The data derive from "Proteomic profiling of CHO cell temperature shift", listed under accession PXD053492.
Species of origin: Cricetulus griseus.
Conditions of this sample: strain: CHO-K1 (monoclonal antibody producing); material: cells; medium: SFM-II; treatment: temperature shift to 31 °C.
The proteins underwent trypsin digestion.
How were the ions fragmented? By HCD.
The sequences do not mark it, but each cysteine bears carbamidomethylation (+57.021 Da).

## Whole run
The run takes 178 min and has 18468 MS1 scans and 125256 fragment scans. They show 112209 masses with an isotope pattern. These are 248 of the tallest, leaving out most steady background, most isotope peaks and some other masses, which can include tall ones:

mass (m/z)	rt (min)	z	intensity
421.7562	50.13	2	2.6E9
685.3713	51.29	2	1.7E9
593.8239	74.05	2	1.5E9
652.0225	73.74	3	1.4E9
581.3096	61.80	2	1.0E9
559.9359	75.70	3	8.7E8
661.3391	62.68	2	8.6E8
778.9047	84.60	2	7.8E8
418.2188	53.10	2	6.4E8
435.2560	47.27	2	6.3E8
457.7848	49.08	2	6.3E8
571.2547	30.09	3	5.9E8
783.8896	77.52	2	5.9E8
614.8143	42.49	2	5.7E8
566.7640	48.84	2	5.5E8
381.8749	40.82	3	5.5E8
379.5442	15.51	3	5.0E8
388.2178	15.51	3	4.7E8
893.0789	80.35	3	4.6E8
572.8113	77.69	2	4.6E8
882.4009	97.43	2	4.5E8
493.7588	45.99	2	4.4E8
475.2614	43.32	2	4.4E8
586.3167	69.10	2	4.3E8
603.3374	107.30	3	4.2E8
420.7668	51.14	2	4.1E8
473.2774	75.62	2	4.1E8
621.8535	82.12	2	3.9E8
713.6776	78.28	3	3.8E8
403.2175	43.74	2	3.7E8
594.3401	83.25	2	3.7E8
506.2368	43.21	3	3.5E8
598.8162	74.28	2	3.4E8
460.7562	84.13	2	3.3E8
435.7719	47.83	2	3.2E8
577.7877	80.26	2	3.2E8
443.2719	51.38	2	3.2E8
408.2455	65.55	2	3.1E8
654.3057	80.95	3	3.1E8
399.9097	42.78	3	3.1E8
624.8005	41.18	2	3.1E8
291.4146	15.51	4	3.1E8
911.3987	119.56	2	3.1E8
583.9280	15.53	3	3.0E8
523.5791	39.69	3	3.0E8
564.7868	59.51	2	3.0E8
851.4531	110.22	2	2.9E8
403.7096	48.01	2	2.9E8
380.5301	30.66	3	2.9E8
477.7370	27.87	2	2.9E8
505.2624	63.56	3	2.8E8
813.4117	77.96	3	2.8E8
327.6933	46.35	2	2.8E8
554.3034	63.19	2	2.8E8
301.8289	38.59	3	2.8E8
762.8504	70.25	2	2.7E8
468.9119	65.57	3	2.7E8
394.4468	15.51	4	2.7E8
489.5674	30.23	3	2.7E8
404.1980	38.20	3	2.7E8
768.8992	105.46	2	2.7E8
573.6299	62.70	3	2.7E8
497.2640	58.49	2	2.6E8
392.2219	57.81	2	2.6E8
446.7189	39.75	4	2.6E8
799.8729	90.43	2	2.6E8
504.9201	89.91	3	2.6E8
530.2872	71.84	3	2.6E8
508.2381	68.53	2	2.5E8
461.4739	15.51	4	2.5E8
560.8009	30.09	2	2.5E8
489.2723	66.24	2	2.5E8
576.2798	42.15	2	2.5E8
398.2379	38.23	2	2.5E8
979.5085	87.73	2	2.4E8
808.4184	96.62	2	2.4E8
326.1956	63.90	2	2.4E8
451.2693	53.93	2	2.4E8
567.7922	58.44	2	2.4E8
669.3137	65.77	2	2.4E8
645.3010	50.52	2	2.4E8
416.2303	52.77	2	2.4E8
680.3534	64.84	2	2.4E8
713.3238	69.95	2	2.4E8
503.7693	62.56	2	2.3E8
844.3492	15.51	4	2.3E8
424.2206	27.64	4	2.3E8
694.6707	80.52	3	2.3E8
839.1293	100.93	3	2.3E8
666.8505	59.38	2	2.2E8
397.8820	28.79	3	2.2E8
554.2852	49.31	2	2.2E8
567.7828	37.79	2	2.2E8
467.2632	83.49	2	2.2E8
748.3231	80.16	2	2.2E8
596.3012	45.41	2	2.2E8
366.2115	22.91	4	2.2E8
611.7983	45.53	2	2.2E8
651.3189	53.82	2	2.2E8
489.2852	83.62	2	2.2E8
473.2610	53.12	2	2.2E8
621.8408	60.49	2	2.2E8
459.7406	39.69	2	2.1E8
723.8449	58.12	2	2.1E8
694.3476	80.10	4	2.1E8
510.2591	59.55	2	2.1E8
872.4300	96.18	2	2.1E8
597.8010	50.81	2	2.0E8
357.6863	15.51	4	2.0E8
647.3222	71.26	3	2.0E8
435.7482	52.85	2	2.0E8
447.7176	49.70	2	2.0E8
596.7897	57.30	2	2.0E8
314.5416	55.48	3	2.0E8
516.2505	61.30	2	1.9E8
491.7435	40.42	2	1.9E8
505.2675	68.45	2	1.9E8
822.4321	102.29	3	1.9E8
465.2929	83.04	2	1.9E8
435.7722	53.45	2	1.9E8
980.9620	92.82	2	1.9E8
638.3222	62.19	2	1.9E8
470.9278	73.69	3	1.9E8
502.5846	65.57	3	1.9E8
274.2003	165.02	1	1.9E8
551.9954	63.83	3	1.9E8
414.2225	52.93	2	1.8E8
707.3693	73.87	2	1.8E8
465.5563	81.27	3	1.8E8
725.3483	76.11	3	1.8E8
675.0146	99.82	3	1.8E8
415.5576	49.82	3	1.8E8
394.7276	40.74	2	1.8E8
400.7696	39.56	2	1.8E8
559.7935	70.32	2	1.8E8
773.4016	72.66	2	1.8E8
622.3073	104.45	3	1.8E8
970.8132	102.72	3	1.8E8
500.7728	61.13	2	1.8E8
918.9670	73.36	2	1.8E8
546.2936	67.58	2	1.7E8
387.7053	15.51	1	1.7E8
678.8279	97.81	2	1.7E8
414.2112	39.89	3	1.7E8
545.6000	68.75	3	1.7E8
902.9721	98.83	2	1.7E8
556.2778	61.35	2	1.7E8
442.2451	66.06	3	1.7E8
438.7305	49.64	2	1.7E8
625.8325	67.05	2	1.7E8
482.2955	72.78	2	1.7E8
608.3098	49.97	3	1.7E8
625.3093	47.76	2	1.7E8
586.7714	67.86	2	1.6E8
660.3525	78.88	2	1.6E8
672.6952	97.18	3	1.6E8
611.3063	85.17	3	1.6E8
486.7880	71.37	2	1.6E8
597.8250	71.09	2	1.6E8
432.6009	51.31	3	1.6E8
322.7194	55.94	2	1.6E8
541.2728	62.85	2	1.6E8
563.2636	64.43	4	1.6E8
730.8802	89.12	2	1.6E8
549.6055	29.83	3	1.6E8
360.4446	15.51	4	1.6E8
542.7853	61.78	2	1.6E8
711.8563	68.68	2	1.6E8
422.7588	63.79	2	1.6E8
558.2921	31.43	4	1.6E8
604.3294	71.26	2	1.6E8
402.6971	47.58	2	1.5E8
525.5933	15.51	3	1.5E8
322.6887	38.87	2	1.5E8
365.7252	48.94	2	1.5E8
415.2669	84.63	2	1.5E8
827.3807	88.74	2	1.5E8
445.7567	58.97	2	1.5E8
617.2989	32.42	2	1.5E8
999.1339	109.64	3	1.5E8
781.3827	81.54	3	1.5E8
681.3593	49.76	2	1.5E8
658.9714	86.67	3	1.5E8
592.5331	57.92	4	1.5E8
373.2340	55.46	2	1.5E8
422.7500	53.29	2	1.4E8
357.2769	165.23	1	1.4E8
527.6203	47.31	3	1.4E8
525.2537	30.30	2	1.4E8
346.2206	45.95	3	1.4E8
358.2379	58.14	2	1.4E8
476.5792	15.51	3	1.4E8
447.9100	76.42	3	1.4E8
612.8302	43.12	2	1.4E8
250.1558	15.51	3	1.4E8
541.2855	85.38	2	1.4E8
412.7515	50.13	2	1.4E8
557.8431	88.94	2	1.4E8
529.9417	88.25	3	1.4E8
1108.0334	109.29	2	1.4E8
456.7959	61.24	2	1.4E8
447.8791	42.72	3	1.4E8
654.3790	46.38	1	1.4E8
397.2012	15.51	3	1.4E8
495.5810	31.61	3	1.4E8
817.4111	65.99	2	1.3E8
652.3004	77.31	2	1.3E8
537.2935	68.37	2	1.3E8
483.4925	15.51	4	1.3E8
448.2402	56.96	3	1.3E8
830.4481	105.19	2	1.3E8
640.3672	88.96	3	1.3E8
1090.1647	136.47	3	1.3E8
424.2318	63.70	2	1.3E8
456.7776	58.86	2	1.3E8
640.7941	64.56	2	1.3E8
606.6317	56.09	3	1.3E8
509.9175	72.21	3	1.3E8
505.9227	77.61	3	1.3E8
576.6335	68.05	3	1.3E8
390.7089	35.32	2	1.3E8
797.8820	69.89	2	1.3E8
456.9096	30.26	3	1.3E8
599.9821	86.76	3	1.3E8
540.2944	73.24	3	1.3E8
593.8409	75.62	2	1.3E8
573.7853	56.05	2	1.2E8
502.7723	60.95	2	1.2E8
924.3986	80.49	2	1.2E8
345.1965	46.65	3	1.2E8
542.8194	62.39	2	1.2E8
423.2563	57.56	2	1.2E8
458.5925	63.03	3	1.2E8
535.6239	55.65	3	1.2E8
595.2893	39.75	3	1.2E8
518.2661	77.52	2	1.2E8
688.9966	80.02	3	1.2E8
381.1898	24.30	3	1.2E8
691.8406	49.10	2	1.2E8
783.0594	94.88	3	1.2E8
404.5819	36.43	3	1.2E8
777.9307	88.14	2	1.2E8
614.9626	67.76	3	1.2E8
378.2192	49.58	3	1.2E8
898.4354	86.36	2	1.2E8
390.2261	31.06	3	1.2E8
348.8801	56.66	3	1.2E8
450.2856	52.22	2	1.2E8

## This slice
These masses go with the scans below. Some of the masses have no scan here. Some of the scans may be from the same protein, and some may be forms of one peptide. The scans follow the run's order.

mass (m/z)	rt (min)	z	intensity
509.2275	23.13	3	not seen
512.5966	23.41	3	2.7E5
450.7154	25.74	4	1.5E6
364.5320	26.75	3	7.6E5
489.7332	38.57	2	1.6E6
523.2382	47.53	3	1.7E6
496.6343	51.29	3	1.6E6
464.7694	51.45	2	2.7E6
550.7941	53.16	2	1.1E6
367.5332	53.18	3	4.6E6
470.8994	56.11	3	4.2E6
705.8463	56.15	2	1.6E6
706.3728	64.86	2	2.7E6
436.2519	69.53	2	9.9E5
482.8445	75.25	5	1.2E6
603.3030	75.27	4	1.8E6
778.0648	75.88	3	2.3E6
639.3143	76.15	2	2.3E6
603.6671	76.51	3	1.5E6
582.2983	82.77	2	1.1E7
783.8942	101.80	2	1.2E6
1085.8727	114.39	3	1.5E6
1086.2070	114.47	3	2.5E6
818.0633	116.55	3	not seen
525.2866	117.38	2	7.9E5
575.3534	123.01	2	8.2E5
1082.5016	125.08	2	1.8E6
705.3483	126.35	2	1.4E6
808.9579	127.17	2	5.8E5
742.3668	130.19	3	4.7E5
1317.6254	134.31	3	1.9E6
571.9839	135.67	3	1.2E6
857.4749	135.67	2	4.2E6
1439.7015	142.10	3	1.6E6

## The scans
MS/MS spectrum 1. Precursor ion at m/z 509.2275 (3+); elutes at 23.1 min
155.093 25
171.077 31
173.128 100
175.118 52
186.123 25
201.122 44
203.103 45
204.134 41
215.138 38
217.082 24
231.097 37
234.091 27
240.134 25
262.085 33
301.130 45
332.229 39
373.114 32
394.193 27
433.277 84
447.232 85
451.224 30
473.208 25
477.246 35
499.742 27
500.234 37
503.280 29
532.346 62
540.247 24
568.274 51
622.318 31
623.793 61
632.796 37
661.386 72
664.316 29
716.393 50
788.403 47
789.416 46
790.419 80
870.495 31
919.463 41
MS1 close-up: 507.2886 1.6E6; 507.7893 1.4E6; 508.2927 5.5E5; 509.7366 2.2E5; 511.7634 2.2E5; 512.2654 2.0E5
Assignments: y4 (433.277), y7 (790.419), y6 (661.386), y5 (532.346), y11-H2O²⁺ (623.793), y10²⁺ (568.274), y8 (919.463), y2 (204.134), y3 (332.229), y11²⁺ (632.796), b2 (262.085), b3-H2O (373.114), a2 (234.091), y2-H2O (186.123)
Interpretation: CTESEEEEVTKGK (high, 99%)
From: Rho-associated protein kinase 1 (H671_2g6399, A0A061IHR2)

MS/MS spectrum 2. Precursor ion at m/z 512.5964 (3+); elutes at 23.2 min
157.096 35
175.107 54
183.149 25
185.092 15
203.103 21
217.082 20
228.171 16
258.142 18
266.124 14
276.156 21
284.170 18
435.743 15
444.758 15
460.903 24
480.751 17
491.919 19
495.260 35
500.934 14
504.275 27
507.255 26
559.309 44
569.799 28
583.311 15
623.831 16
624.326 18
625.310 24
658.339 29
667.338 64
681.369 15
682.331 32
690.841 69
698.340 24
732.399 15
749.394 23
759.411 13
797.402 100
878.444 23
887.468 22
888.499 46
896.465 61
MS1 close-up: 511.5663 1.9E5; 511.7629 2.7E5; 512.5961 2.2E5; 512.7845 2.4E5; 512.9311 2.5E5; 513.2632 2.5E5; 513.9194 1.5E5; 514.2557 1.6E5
Assignments: y12²⁺ (667.338), a2 (175.107), y8 (888.499), y10²⁺ (559.309), y12-H2O²⁺ (658.339), b2 (203.103), y2 (284.170), y11²⁺ (623.831), y8-H2O²⁺ (435.743), b2-H2O (185.092), y8²⁺ (444.758)
Interpretation: TTSETQGPVHLTHK (fairly high, 90%)
From: DNA-directed RNA polymerase II subunit GRINL1A (Polr2m, G3GRL8)

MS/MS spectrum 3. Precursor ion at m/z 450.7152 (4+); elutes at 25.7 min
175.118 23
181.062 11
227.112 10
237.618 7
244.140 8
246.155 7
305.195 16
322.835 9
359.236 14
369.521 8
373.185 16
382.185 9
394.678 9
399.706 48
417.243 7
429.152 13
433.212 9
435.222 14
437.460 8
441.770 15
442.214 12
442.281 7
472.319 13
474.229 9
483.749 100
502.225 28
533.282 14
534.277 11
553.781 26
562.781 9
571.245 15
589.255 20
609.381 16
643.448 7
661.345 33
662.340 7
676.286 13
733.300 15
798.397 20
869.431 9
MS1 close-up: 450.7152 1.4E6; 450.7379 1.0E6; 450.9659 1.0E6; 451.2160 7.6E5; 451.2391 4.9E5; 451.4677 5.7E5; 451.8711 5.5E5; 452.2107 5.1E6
Assignments: y8²⁺ (483.749), y6²⁺ (399.706), y5 (661.345), b4 (502.225), y10-H2O²⁺ (553.781), y1 (175.118), y6 (798.397), b5 (589.255), b3 (373.185), b5-H2O (571.245), b7 (733.300), y4 (533.282), y7²⁺ (435.222), b6 (676.286), y9²⁺ (534.277), b2-NH3 (227.112), y10²⁺ (562.781), y7 (869.431), a4 (474.229), y8³⁺ (322.835), b2 (244.140)
Interpretation: SREESSGTPAHQMNLR (high, 99%)
From: Fermitin family homolog 2 isoform X2 (Fermt2, A0A8C2QEF2)

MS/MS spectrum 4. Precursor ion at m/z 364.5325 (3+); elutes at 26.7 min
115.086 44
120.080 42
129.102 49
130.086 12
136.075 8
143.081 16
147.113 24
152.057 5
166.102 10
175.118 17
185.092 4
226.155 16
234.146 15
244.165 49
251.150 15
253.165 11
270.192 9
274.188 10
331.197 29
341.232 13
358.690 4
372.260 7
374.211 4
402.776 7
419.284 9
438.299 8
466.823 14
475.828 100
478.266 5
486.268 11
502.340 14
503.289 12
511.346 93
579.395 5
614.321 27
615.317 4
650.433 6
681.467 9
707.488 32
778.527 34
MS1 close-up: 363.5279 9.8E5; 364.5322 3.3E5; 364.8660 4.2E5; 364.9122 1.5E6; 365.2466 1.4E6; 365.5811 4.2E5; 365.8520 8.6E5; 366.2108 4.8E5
Assignments: y1-H2O (129.102), imm(F) (120.080), y3 (331.197), b5 (614.321), y1 (147.113), y2 (234.146), y1-NH3 (130.086), b2-NH3 (253.165), b4 (486.268), y3²⁺ (166.102), b2 (270.192), y4 (478.266)
Interpretation: LRSEQFPSK (high, 99%)
From: Programmed cell death protein 2 (I79_012437, G3HNU2)

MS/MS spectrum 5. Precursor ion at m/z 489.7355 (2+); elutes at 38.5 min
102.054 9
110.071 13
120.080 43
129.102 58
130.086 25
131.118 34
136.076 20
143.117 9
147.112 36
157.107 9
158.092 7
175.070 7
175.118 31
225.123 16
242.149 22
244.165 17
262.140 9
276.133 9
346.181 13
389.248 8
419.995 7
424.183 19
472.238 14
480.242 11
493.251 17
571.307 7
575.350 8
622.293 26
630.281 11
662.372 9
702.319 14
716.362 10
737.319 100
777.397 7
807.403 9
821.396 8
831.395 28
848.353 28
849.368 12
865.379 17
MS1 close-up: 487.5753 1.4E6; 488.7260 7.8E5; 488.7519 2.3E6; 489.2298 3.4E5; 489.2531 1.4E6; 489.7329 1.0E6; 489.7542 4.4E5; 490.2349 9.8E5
Assignments: y6 (737.319), imm(F) (120.080), y1 (175.118), y7-NH3 (848.353), y5 (622.293), b2 (242.149), y7-H2O²⁺ (424.183), y7 (865.379), y4 (493.251), b2-NH3 (225.123), y3 (346.181), imm(E) (102.054), y1-H2O (157.107), y1-NH3 (158.092)
Interpretation: LQDEFGNR (high, 99%)
From: a variant or close relative of Eukaryotic translation initiation factor 4 gamma 2 (Eif4g2, A0A9J7FQD8)

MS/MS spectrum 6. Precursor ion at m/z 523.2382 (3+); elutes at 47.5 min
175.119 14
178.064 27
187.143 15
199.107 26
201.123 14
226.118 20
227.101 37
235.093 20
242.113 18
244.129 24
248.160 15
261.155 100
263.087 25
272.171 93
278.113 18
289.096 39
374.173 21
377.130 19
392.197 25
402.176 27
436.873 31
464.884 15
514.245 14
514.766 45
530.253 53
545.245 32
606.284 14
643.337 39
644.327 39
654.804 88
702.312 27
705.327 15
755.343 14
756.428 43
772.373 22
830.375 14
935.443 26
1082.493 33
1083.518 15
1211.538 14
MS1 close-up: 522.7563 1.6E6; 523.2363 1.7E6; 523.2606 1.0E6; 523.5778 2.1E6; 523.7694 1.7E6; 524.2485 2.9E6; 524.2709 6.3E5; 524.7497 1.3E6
Assignments: y10²⁺ (654.804), y5 (644.327), y8 (1082.493), y4 (545.245), y10³⁺ (436.873), b12-H2O²⁺ (702.312), y7 (935.443), y6 (772.373), PEF internal (374.173), b3-H2O (242.113), y2 (248.160), y11²⁺ (705.327), y6-NH3 (755.343), y9 (1211.538), y9²⁺ (606.284)
Interpretation: ASTPEFYQVCHTK (fairly high, 90%)
From: Actin-related protein 3 (Actr3, G3GZE6)

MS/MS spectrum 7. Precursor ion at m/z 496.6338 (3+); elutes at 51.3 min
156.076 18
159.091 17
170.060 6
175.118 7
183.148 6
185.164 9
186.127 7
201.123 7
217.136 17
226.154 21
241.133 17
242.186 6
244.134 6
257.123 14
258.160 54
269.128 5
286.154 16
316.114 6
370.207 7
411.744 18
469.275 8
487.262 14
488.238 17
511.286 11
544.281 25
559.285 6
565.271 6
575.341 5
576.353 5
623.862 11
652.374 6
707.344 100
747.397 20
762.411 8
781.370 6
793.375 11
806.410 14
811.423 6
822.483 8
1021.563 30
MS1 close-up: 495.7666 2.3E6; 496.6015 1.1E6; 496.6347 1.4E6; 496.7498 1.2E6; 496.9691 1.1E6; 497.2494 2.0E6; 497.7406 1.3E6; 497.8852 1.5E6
Assignments: y9 (1021.563), y1 (156.076), y2 (257.123), y9²⁺ (511.286), y11²⁺ (623.862), y4 (469.275), y3 (370.207), y7 (811.423), b2 (242.186)
Interpretation: LKPKPIDVQVITH (high, 99%)
From: Actin-related protein 3 (Actr3, G3GZE6)

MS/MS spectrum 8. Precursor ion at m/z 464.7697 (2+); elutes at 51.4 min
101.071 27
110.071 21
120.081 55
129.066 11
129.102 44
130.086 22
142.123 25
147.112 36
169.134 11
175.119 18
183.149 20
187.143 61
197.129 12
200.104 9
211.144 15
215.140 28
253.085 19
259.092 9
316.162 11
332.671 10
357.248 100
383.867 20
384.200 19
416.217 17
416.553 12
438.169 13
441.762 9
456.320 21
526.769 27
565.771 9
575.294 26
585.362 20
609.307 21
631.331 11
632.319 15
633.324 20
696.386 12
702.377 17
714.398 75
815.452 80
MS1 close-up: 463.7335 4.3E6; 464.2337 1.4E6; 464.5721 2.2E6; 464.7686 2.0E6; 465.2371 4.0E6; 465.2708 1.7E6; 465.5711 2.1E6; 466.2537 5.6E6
Assignments: y3 (357.248), y7 (815.452), y6 (714.398), a2 (187.143), y1-H2O (129.102), y1 (147.112), b2 (215.140), y1-NH3 (130.086), y4 (456.320), y5 (585.362), PL-CO internal (183.149), PL internal (211.144), b2-H2O (197.129), y6-H2O (696.386), EE internal (259.092)
Interpretation: LTEEVPLK (high, 99%)
From: Insulin-like growth factor 2 mRNA binding protein 3 (Igf2bp3, A0A8C2M2G3)

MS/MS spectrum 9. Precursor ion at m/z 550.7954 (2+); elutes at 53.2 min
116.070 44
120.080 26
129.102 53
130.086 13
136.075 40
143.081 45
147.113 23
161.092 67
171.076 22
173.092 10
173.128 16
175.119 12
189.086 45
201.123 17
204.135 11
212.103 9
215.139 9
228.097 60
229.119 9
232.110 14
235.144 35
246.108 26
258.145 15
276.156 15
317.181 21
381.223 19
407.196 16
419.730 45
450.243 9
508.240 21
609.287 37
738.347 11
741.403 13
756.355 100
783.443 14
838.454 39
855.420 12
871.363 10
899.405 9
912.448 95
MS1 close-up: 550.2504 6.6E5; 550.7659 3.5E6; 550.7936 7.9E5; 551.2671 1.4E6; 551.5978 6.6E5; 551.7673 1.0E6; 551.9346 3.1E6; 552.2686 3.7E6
Assignments: y1-H2O (129.102), y7²⁺ (419.730), imm(Y) (136.075), y7 (838.454), a2 (235.144), imm(F) (120.080), y1 (147.113), y3 (381.223), y1-NH3 (130.086), y6 (741.403)
Interpretation: YVPNVFPHK (high, 99%)
From: inorganic diphosphatase (LOC100756805, A0A8C2M1F1)

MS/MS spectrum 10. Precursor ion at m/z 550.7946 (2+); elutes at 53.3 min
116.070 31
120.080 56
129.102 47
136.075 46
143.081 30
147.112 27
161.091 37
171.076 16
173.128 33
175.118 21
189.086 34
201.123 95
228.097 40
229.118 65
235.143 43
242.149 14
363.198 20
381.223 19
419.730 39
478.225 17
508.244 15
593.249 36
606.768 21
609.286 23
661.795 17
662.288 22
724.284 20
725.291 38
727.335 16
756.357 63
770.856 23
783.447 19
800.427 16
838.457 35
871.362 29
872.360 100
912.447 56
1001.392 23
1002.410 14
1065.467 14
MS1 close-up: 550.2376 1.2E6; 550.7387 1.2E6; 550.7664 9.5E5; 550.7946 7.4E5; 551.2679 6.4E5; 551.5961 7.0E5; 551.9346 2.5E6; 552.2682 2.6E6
The same precursor as scan 9 and at about the same time. The peaks in common include that scan's y1, y3, y7 and y7²⁺.
Assignments: imm(F) (120.080), y1-H2O (129.102), imm(Y) (136.075), a2 (235.143), y7²⁺ (419.730), y7 (838.457), y1 (147.112), y3 (381.223)
Interpretation: YVPNVFPHK (fairly high, 90%)
From: inorganic diphosphatase (LOC100756805, A0A8C2M1F1)
Another precursor seems to contribute: VEFMDDTSR [z=2] - y1 (175.118), b2 (229.118), y3 (363.198), y4 (478.225), y5 (593.249), y7 (871.362)

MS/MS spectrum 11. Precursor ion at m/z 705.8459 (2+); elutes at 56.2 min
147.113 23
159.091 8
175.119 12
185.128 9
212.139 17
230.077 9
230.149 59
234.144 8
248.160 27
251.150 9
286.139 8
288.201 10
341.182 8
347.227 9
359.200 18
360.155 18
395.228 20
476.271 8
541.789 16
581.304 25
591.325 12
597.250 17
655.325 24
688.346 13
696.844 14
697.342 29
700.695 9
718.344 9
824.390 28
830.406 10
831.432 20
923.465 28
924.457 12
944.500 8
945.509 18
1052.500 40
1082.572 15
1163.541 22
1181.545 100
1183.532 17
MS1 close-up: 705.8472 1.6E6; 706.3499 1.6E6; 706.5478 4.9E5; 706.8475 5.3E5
Assignments: y9 (1181.545), b2 (230.149), y8 (1052.500), y6 (824.390), y7 (923.465), y2 (248.160), y4 (581.304), y10²⁺ (655.325), y1 (147.113), b9 (1163.541), y3 (395.228), b2-H2O (212.139), prec-H2O²⁺ (696.844), b3-H2O (341.182), imm(W) (159.091)
Interpretation: TKEEVNEWFTK (high, 99%)
From: Ribosome assembly factor mrt4 (Mrto4, A0A8C2QDM1)

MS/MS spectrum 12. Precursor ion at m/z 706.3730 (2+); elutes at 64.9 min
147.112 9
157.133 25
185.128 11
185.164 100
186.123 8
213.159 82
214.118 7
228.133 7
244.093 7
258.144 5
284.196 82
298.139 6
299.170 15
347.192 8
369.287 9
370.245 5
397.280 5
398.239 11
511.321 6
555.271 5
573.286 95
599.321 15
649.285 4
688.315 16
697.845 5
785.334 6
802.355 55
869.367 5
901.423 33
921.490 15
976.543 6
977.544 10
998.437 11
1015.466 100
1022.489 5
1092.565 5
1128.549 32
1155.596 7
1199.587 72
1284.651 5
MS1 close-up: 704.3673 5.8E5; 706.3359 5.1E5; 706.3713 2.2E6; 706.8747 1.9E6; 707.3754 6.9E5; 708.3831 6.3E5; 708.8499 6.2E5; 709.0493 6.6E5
Assignments: a2 (185.164), y9 (1015.466), y5 (573.286), b3 (284.196), b2 (213.159), y11 (1199.587), y7 (802.355), y8 (901.423), y10 (1128.549), IA-CO internal (157.133), y6 (688.315), AIN internal (299.170), y9-NH3 (998.437), AINV internal (398.239), IA internal (185.128), a4 (369.287), y1 (147.112), NV-CO internal (186.123), y3 (347.192), IN internal (228.133), NV internal (214.118), b5 (511.321), y7-NH3 (785.334), PEA internal (298.139), b4 (397.280), y2-H2O (258.144), y5-H2O (555.271)
Interpretation: VIAINVNDPEAEK (high, 99%)
From: inorganic diphosphatase (LOC100756805, A0A8C2M1F1)

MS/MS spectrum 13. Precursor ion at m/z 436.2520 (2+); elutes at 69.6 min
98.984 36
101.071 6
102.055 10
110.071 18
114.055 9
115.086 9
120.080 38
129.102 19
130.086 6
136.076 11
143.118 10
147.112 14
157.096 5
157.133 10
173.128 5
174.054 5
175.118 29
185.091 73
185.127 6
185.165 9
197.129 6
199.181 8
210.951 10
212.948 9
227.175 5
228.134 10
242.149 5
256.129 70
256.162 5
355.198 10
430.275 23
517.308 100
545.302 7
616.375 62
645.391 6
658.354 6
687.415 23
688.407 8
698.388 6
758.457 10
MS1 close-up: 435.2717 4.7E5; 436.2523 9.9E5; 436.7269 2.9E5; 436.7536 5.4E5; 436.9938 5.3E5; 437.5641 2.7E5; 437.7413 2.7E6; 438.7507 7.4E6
Assignments: y5 (517.308), b2 (185.091), b3 (256.129), y6 (616.375), y1 (175.118), y7 (687.415), y4 (430.275), a3 (228.134), b4 (355.198), y8 (758.457), b1 (114.055), AAV internal (242.149), a2 (157.096)
Interpretation: (+42.01)-AAAVSGVVR (high, 99%)
From: RAB7A interacting MON1-CCZ1 complex subunit 1 (Rimoc1, A0A8C2QLW7)

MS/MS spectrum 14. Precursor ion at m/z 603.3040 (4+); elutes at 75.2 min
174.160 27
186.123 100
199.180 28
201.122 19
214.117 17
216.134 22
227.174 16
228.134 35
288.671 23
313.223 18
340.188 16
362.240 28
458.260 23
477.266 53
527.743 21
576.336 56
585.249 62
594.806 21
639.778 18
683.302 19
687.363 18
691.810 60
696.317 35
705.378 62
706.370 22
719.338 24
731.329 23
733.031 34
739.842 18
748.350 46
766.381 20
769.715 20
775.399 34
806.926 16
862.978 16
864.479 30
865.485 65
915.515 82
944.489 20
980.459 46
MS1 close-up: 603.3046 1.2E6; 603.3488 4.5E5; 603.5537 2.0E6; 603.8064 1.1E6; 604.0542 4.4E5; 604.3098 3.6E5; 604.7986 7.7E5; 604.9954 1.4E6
Assignments: a2 (186.123), y8 (915.515), y6 (705.378), b12²⁺ (691.810), y5 (576.336), y4 (477.266), b13²⁺ (748.350), y19³⁺ (733.031), y3 (362.240), y8²⁺ (458.260), y5²⁺ (288.671), SK internal (216.134), y16²⁺ (944.489), b12-NH3²⁺ (683.302), IS internal (201.122), y6-H2O (687.363), b13-NH3²⁺ (739.842), b2 (214.117), PLE internal (340.188)
Interpretation: NVDGHYISPFHDIPLEVDSKK (fairly high, 90%)
From: inorganic diphosphatase (LOC100756805, A0A8C2M1F1)

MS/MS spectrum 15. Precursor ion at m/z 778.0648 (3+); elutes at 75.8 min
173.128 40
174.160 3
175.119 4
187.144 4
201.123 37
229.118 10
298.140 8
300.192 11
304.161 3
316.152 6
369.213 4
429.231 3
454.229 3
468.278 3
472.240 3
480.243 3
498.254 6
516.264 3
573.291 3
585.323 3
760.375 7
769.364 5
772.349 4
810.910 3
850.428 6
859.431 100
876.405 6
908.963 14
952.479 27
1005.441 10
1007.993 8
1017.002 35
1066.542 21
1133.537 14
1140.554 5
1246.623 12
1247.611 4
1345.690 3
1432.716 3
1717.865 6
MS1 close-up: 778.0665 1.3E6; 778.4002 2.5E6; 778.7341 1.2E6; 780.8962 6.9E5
Assignments: y15²⁺ (859.431), a2 (173.128), b2 (201.123), y18²⁺ (1017.002), y17²⁺ (952.479), y19²⁺ (1066.542), y16²⁺ (908.963), y9 (1133.537), y10 (1246.623), b3 (300.192), y8 (1005.441), VE internal (229.118), y18-H2O²⁺ (1007.993), y13²⁺ (760.375), y7 (876.405), y15-H2O²⁺ (850.428), y15 (1717.865), b5-H2O (498.254), y6-NH3 (772.349), y1 (175.119), y2 (304.161), PTSSV internal (472.240), b4 (429.231), PTSSVI internal (585.323), y12 (1432.716), y14²⁺ (810.910), y11 (1345.690), b5 (516.264)
Interpretation: SLVESVPTSSVIKESNIEEER (high, 99%)
From: inorganic diphosphatase (LOC100756805, A0A8C2M1F1)

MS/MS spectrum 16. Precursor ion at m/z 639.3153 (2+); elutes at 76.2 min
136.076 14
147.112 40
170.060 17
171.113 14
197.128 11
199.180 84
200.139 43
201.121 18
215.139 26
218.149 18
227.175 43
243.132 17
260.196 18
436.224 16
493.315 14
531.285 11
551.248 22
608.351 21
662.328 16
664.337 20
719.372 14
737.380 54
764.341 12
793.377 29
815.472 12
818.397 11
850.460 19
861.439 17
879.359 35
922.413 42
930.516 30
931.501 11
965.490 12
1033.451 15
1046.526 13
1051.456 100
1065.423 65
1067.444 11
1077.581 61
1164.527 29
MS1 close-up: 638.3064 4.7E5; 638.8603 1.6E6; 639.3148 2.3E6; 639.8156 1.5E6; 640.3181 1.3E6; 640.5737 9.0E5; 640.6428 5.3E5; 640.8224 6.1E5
Assignments: y9 (1051.456), a2 (199.180), b2 (227.175), y2-H2O (200.139), y8 (922.413), y1 (147.112), y7 (793.377), y10 (1164.527), LE-CO internal (215.139), y5 (551.248), y6 (664.337), y2 (218.149), y2-NH3 (201.121), LE internal (243.132), y4 (436.224), y9-H2O (1033.451)
Interpretation: ILEEELDSMAK (high, 99%)
From: Programmed cell death protein 2 (I79_012437, G3HNU2)

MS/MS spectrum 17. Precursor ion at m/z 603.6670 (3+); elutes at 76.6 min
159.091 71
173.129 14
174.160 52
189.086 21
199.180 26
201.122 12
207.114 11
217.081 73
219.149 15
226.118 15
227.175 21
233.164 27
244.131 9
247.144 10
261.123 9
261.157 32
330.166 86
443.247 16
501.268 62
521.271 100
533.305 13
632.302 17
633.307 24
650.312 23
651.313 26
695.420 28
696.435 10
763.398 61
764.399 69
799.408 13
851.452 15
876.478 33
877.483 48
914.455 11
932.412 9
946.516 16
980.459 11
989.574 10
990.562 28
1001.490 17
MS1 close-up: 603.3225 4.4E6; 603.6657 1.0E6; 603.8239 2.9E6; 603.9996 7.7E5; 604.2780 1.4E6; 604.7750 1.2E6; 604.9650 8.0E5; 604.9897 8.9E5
Assignments: imm(W) (159.091), y4 (501.268), y15²⁺ (876.478), b6 (695.420), y9 (1001.490), y8 (914.455)
Interpretation: GIKPLWISGENIPQEK (fairly high, 90%)
From: Programmed cell death protein 2 (I79_012437, G3HNU2)
Another precursor seems to contribute: TDLLLEPYNK [z=2] - b2 (217.081), y2 (261.157), b3 (330.166), b4 (443.247), y4 (521.271), y5 (650.312), y6 (763.398)

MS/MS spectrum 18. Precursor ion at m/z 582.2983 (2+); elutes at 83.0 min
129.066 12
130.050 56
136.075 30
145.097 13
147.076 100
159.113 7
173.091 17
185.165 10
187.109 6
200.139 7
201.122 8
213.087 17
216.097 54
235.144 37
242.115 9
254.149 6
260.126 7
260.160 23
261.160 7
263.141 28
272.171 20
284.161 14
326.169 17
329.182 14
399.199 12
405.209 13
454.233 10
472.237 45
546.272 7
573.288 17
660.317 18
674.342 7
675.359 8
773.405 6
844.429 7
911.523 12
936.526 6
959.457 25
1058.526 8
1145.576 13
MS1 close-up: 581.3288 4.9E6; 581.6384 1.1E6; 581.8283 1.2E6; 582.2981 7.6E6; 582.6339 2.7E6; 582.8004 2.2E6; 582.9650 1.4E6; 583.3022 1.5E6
Assignments: y1 (147.076), y1-NH3 (130.050), GAS internal (216.097), y4 (472.237), a2 (235.144), imm(Y) (136.075), b2 (263.141), y2 (260.160), y6 (660.317), PD internal (213.087), y5 (573.288), PDL internal (326.169), LGAS internal (329.182), YLGA internal (405.209), y1-H2O (129.066), y4-H2O (454.233), AST-H2O internal (242.115), b7-H2O (674.342), AST internal (260.126)
Interpretation: VYLGASTPDLQ (high, 99%)
From: Sulfiredoxin-1 (Srxn1, G3I8Z5)

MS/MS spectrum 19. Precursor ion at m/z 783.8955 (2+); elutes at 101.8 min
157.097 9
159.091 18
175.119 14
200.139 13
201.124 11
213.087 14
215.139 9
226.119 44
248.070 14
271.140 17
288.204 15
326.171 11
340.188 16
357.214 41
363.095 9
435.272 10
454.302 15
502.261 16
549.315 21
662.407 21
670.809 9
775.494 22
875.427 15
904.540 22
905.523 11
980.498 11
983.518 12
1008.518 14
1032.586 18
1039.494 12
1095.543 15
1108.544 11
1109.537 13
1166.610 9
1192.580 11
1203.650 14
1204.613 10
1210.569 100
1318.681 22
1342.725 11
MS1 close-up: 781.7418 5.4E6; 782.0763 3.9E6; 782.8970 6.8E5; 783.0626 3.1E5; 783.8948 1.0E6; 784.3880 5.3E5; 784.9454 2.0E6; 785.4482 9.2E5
Assignments: b10 (1210.569), y3 (357.214), y3-NH3 (340.188), b9 (1095.543), b8 (1008.518), b10-H2O (1192.580)
Interpretation: FFLRDDTLSDPQI (fairly high, 90%)
From: Inositol polyphosphate 5-phosphatase K (A0A8C2LQV6)

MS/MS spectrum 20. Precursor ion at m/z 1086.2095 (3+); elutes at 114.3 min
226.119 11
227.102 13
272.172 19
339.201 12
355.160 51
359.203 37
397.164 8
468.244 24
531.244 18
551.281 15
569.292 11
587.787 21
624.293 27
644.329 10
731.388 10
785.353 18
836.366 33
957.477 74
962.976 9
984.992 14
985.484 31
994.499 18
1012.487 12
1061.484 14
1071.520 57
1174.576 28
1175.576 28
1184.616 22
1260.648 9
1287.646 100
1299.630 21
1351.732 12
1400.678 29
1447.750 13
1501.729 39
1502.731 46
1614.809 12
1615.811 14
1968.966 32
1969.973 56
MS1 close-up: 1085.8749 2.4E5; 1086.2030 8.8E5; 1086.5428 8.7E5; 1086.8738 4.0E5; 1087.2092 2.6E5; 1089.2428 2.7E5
Assignments: b11 (1287.646), y8 (957.477), y9 (1071.520), y17 M+1 (1969.973), PEQ internal (355.160), y13 M+1 (1502.731), y13 (1501.729), y3 (359.203), b7 (836.366), y17 (1968.966), y12 (1400.678), b10 M+1 (1175.576), b10 (1174.576), b5 (624.293), IPEQ internal (468.244), y10 (1184.616), b10²⁺ (587.787), y11 (1299.630), y2 (272.172), b9²⁺ (531.244), PDPQL internal (551.281), b9 (1061.484), y17²⁺ (984.992), y14 M+1 (1615.811), PE internal (227.102), y14 (1614.809), PQL internal (339.201), PQ internal (226.119), PEQIT internal (569.292), b11²⁺ (644.329), y6 (731.388), b3 (397.164)
Interpretation: MQHLNPDPQLIPEQITTDINPECLVSPR with an M+1 precursor (fairly high, 90%)
From: Fermitin family homolog 2 isoform X2 (Fermt2, A0A8C2QEF2)

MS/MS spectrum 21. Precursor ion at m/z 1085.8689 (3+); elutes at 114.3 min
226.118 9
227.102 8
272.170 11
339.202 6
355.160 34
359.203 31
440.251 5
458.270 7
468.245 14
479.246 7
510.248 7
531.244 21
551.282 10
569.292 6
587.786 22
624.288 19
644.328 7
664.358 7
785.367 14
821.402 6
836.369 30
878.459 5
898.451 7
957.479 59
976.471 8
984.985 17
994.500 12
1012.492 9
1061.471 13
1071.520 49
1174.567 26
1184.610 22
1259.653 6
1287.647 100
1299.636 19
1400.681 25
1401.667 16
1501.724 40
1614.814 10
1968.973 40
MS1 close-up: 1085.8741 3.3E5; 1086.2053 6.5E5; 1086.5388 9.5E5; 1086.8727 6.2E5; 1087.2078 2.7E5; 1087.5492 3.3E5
Assignments: b11 (1287.647), y8 (957.479), y9 (1071.520), y17 (1968.973), y13 (1501.724), PEQ internal (355.160), y3 (359.203), b7 (836.369), b10 (1174.567), y12 (1400.681), y10 (1184.610), b10²⁺ (587.786), b9²⁺ (531.244), y11 (1299.636), b5 (624.288), y17²⁺ (984.985), IPEQ internal (468.245), b9 (1061.471), y2 (272.170), y14 (1614.814), PDPQL internal (551.282), PQ internal (226.118), y17-NH3²⁺ (976.471), PE internal (227.102), b4 (510.248), y8²⁺ (479.246), b11²⁺ (644.328), y4 (458.270), a11 (1259.653), PEQIT internal (569.292), PQL internal (339.202), b14²⁺ (821.402)
Interpretation: MQHLNPDPQLIPEQITTDINPECLVSPR (high, 99%)
From: Fermitin family homolog 2 isoform X2 (Fermt2, A0A8C2QEF2)

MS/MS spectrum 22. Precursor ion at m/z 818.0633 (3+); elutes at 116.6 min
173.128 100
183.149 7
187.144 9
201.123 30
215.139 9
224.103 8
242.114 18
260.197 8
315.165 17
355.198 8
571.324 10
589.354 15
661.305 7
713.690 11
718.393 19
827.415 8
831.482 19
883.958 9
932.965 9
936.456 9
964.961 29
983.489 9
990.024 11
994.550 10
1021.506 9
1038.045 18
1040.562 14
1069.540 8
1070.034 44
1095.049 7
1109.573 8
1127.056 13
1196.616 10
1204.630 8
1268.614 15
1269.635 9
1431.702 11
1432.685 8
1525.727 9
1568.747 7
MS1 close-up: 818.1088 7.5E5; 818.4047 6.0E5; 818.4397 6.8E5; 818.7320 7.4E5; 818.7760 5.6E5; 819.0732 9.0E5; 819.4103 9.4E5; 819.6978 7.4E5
Assignments: none
Interpretation: unknown
Seems to contain ions of: GTTITLVLKEEASDYLELDTIK [z=3] - y2 (260.197), y5 (589.354), y7 (831.482), y8 (994.550), y9 (1109.573), y13 (1525.727)

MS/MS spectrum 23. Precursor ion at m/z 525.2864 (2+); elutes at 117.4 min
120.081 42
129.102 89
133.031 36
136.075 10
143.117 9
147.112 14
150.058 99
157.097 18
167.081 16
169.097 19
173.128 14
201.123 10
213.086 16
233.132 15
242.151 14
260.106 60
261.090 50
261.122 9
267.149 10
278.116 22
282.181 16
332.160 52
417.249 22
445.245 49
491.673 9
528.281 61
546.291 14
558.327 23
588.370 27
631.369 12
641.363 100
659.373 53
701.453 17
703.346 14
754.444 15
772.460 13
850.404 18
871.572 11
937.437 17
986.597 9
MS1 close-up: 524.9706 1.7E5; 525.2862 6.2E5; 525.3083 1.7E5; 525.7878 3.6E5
Assignments: b6-H2O (641.363), y1 (150.058), y2-H2O (260.106), b6 (659.373), PAY internal (332.160), y2-NH3 (261.090), b4 (445.245), b5 (558.327), a4 (417.249), y2 (278.116), b3 (282.181), b7-H2O (754.444), PAYLT internal (546.291), b7 (772.460), imm(Y) (136.075)
Interpretation: LPAYLTIQM (high, 99%)
From: Rho-associated protein kinase 1 (H671_2g6399, A0A061IHR2)

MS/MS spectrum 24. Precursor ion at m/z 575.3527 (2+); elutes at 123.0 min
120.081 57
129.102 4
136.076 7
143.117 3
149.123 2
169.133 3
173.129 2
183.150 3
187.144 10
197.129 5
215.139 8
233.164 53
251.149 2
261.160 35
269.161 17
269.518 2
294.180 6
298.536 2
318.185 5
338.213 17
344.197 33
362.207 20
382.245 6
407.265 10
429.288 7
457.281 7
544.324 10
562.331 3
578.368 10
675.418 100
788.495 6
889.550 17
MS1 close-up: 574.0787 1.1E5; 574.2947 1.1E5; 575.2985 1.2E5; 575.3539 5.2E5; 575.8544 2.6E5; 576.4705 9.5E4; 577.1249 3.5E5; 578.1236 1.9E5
Assignments: y6 (675.418), imm(F) (120.081), a2 (233.164), b2 (261.160), b3-H2O (344.197), b3 (362.207), y6²⁺ (338.213), y8 (889.550), y2 (269.161), y5 (578.368), LT-CO internal (187.144), LPPV internal (407.265), PPVLH internal (544.324), LT internal (215.139), b4-H2O (457.281), y3 (382.245), PPV internal (294.180), y7 (788.495), PV internal (197.129), PV-CO internal (169.133), y2-H2O (251.149)
Interpretation: FLTLPPVLHL (high, 99%)
From: Ubiquitin carboxyl-terminal hydrolase 7 (Usp7, A0A8C2MFA7)

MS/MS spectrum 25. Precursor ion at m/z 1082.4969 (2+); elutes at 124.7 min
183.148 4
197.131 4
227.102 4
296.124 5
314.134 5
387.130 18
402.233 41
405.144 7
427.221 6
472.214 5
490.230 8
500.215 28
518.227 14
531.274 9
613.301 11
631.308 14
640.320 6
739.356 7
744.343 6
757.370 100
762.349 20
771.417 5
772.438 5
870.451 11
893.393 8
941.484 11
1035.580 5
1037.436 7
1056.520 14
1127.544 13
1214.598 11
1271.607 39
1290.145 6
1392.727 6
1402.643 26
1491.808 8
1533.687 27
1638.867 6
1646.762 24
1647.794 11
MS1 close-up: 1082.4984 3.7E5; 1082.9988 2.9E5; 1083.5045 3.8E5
Assignments: y7 (757.370), y4 (402.233), y13 (1271.607), b5-H2O (500.215), y15 (1533.687), y14 (1402.643), y16 (1646.762), b7 (762.349), b4-H2O (387.130), b6 (631.308), b5 (518.227), y10 (1056.520), y11 (1127.544), y8 (870.451), y12 (1214.598), b6-H2O (613.301), y9 (941.484), y5 (531.274), a5 (490.230), b8 (893.393), b4 (405.144), b10 (1037.436), y7-H2O (739.356), b7-H2O (744.343), EPS-H2O internal (296.124), EPS internal (314.134), PE internal (227.102)
Interpretation: N(+0.98)GMTILMMGSADALPEEPSAK (high, 98%)
From: Rho-associated protein kinase 1 (H671_2g6399, A0A061IHR2)

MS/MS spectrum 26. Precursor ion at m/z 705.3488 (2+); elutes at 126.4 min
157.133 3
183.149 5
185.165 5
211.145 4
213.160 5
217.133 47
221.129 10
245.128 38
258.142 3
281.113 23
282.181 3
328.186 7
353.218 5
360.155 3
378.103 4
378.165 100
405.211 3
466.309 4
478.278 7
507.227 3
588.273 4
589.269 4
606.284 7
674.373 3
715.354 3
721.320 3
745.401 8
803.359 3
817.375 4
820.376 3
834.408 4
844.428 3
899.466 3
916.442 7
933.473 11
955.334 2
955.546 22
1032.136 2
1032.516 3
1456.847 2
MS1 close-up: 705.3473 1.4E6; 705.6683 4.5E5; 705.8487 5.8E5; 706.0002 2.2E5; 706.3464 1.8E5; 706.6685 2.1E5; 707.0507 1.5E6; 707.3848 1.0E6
Assignments: y3 (378.165), PF-CO internal (217.133), PF internal (245.128), y2 (281.113), b9 (933.473), b3 (328.186), b9-NH3 (916.442), b2 (213.160), a2 (185.165), y3-H2O (360.155), SFAV internal (405.211), b7 (715.354)
Interpretation: VLDVSNSFAVPFD (high, 99%)
From: 26S proteasome non-ATPase regulatory subunit 7 (Psmd7, G3I018)

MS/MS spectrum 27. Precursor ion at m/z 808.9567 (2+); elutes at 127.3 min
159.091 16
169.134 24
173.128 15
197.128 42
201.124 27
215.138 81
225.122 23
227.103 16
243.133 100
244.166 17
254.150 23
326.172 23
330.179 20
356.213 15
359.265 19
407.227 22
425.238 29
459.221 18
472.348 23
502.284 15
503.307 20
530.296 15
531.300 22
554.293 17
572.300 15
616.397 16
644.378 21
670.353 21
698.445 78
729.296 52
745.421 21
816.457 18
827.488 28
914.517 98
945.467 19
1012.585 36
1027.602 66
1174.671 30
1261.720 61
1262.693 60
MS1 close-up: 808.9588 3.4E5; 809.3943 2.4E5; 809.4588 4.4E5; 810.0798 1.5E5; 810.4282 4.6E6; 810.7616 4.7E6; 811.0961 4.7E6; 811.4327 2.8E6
Assignments: b2 (243.133), y8 (914.517), a2 (215.138), y6 (698.445), y9 (1027.602), y10 (1174.671), b4-H2O (425.238), y7 (827.488), LS internal (201.124), y4 (472.348), b2-H2O (225.122), y3 (359.265), EP internal (227.103), LS-CO internal (173.128), b3 (356.213)
Interpretation: ELLSFLSEPEILVK (high, 99%)
From: RAB7A interacting MON1-CCZ1 complex subunit 1 (Rimoc1, A0A8C2QLW7)

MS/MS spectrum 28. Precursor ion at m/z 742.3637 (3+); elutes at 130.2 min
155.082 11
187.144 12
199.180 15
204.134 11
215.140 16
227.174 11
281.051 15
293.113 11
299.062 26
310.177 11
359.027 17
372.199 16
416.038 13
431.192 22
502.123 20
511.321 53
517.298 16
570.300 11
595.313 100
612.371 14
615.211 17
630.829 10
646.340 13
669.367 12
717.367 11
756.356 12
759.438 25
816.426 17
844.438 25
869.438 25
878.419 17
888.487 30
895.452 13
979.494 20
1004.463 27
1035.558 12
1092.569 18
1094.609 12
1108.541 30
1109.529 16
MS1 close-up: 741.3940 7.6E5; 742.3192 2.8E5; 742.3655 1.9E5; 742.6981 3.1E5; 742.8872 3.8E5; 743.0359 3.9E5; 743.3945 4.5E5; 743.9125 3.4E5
Assignments: b9 (1108.541), y8 (1004.463), y7 (844.438), b8 (979.494), b7 (816.426), y4 (517.298), y6²⁺ (372.199), y5 (646.340), PLMLDV internal (669.367), b6 (717.367)
Interpretation: FPLMLDVYELCTPELQEK (high, 99%)
From: Rho-associated protein kinase 1 (H671_2g6399, A0A061IHR2)

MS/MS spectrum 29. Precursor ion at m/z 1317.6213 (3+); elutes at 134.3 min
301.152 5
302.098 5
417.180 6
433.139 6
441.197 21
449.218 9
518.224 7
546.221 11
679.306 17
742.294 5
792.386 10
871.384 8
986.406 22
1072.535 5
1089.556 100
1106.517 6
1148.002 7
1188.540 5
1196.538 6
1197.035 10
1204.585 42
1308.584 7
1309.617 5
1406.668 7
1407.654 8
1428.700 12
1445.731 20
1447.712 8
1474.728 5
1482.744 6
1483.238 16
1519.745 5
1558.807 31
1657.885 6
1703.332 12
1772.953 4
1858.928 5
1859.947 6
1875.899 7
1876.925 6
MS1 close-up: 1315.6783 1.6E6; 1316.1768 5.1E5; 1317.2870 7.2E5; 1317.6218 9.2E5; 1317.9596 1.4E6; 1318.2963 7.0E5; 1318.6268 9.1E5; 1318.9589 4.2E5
Assignments: y10 (1089.556), y11 (1204.585), y14 (1558.807), b9 (986.406), PDLD internal (441.197), y13 (1445.731), y6 (679.306), y26²⁺ (1483.238), y13-NH3 (1428.700), y30²⁺ (1703.332), b5 (546.221), y7 (792.386), b21²⁺ (1197.035), y4 (449.218), b8 (871.384), b23-H2O²⁺ (1308.584), a5 (518.224), b4 (417.180), y17 (1859.947), MGDE internal (433.139), y15 (1657.885), y10-NH3 (1072.535), y26-NH3²⁺ (1474.728), GDE internal (302.098)
Interpretation: LMGDEPDLDPDINKDFFESN(+0.98)VLQLDPSLLTENGMK (low, 40%); or LMGDEPDLDPDIN(+0.98)KDFFESNVLQLDPSLLTENGMK (very low, 35%); or LMGDEPDLDPDINKDFFESNVLQLDPSLLTENGMK with an M+1 precursor (very low, 5%)
From: ubiquitinyl hydrolase 1 (Usp9x, A0A8C2MVQ0), if the peptide is right

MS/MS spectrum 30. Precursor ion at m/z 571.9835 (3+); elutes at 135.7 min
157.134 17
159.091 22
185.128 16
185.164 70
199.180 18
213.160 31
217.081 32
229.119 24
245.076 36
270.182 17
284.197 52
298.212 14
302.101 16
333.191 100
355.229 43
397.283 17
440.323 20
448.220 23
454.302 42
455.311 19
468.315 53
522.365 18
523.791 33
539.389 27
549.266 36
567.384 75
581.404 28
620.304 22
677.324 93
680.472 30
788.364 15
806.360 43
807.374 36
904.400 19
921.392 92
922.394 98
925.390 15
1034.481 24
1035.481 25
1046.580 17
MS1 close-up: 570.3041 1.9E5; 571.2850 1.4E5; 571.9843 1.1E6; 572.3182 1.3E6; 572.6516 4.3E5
Assignments: y2 (333.191), y8 M+1 (922.394), y6 (677.324), y8 (921.392), b6 (567.384), a2 (185.164), LGI internal (284.197), y7 (806.360), DE internal (245.076), y4 (549.266), TD internal (217.081), b2 (213.160), b7 (680.472), a6 (539.389), y9 M+1 (1035.481), ID internal (229.119), y9 (1034.481), y3 (448.220), y5 (620.304), imm(W) (159.091), LA-CO internal (157.134), b3 (270.182), LGIL internal (397.283), LA internal (185.128), y7-H2O (788.364), ILA internal (298.212)
Interpretation: VLGILALIDEGATDWK (high, 98%)
From: inorganic diphosphatase (LOC100756805, A0A8C2M1F1)

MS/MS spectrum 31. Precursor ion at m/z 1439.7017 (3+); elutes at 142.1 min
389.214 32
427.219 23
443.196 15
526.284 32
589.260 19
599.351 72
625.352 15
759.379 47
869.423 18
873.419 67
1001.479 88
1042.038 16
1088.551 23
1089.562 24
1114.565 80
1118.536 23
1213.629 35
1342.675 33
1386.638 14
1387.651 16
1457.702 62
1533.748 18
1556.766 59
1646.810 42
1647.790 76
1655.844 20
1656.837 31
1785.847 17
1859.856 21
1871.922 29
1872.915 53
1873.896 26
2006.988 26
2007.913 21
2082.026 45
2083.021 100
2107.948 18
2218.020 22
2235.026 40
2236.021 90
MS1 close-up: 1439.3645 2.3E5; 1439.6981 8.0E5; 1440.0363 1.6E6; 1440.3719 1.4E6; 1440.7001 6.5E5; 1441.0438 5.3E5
Assignments: y18 M+1 (2083.021), b19 (2236.021), y8 (1001.479), y9 (1114.565), b14 (1647.790), y5 (599.351), y7 (873.419), y12 (1457.702), y13 (1556.766), y16 M+1 (1872.915), y6 (759.379), y18 (2082.026), y10 (1213.629), y11 (1342.675), PISEV internal (526.284), y3 (389.214), y14 M+1 (1656.837), y16 (1871.922), b9 M+1 (1089.562), PISE internal (427.219), b9 (1088.551), b19-H2O (2218.020), b16 (1859.856), y14 (1655.844), PDFTQ internal (589.260), b18 (2107.948), PISEVV internal (625.352)
Interpretation: FLGPEIFFHPEFAN(+0.98)PDFTQPISEVVDEVIQNCPIDVR (low, 50%); or FLGPEIFFHPEFANPDFTQPISEVVDEVIQNCPIDVR with an M+1 precursor (very low, 10%)
A deamidated peptide is hard to tell from a heavier isotope of the unmodified one.
From: Actin-related protein 3 (Actr3, G3GZE6), if the peptide is right

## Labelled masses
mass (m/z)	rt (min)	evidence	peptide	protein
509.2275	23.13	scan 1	CTESEEEEVTKGK	Rho-associated protein kinase 1 (A0A061IHR2)
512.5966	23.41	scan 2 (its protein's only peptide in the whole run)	TTSETQGPVHLTHK	Polr2m (rests on one peptide)
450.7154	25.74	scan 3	SREESSGTPAHQMNLR	Fermt2
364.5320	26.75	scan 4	LRSEQFPSK	Programmed cell death protein 2 (G3HNU2)
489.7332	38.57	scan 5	LQDEFGNR	a variant or close relative of Eif4g2
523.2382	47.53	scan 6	ASTPEFYQVCHTK	Actr3
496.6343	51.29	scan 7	LKPKPIDVQVITH	Actr3
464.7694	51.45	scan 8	LTEEVPLK	Igf2bp3
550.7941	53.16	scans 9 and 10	YVPNVFPHK	inorganic diphosphatase (A0A8C2M1F1)
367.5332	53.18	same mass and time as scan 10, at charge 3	YVPNVFPHK	inorganic diphosphatase (A0A8C2M1F1)
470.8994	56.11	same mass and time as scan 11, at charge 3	TKEEVNEWFTK	Mrto4
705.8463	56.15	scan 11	TKEEVNEWFTK	Mrto4
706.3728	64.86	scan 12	VIAINVNDPEAEK	inorganic diphosphatase (A0A8C2M1F1)
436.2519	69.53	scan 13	(+42.01)-AAAVSGVVR	Rimoc1
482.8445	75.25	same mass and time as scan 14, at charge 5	NVDGHYISPFHDIPLEVDSKK	inorganic diphosphatase (A0A8C2M1F1)
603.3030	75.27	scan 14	NVDGHYISPFHDIPLEVDSKK	inorganic diphosphatase (A0A8C2M1F1)
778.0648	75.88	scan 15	SLVESVPTSSVIKESNIEEER	inorganic diphosphatase (A0A8C2M1F1)
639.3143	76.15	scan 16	ILEEELDSMAK	Programmed cell death protein 2 (G3HNU2)
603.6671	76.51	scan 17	GIKPLWISGENIPQEK	Programmed cell death protein 2 (G3HNU2)
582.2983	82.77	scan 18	VYLGASTPDLQ	Srxn1
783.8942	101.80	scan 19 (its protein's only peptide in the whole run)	FFLRDDTLSDPQI	Inositol polyphosphate 5-phosphatase K (A0A8C2LQV6) (rests on one peptide)
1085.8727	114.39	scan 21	MQHLNPDPQLIPEQITTDINPECLVSPR	Fermt2
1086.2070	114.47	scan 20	MQHLNPDPQLIPEQITTDINPECLVSPR with an M+1 precursor	Fermt2
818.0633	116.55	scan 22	not assigned	-
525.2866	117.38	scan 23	LPAYLTIQM	Rho-associated protein kinase 1 (A0A061IHR2)
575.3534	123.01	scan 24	FLTLPPVLHL	Usp7
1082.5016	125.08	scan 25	N(+0.98)GMTILMMGSADALPEEPSAK	Rho-associated protein kinase 1 (A0A061IHR2)
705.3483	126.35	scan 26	VLDVSNSFAVPFD	Psmd7
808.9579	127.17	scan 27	ELLSFLSEPEILVK	Rimoc1
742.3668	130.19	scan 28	FPLMLDVYELCTPELQEK	Rho-associated protein kinase 1 (A0A061IHR2)
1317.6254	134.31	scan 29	LMGDEPDLDPDINKDFFESN(+0.98)VLQLDPSLLTENGMK (only a guess)	Usp9x, if the peptide is right
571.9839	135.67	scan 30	VLGILALIDEGATDWK	inorganic diphosphatase (A0A8C2M1F1)
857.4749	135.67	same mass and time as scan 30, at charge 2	VLGILALIDEGATDWK	inorganic diphosphatase (A0A8C2M1F1)
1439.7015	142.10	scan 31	FLGPEIFFHPEFAN(+0.98)PDFTQPISEVVDEVIQNCPIDVR (uncertain)	Actr3, if the peptide is right

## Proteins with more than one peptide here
- Scans 1, 23, 25 and 28: 4 peptides of Rho-associated protein kinase 1 (H671_2g6399, A0A061IHR2). These scans cover residues 1470-1490, 1661-1673, 1724-1732 and 1753-1770 of its 1898 residues.
- Scans 3, 20 and 21: 2 peptides of Fermitin family homolog 2 isoform X2 (Fermt2, A0A8C2QEF2). These scans cover residues 420-435 and 509-536 of its 691 residues.
- Scans 4, 16 and 17: 3 peptides of Programmed cell death protein 2 (I79_012437, G3HNU2). These scans cover residues 385-393, 586-596 and 625-640 of its 708 residues.
- Scans 6 and 7: 2 peptides of Actin-related protein 3 (Actr3, G3GZE6). These scans cover residues 358-370 and 385-397 of its 418 residues. Scan 31 may belong here too.
- Scans 9, 10, 12, 14, 15 and 30: 5 peptides of inorganic diphosphatase (LOC100756805, A0A8C2M1F1). These scans cover residues 49-69, 123-131, 183-211 and 304-324 of its 329 residues.
- Scans 13 and 27: 2 peptides of RAB7A interacting MON1-CCZ1 complex subunit 1 (Rimoc1, A0A8C2QLW7). These scans cover residues 2-10 and 98-111 of its 294 residues.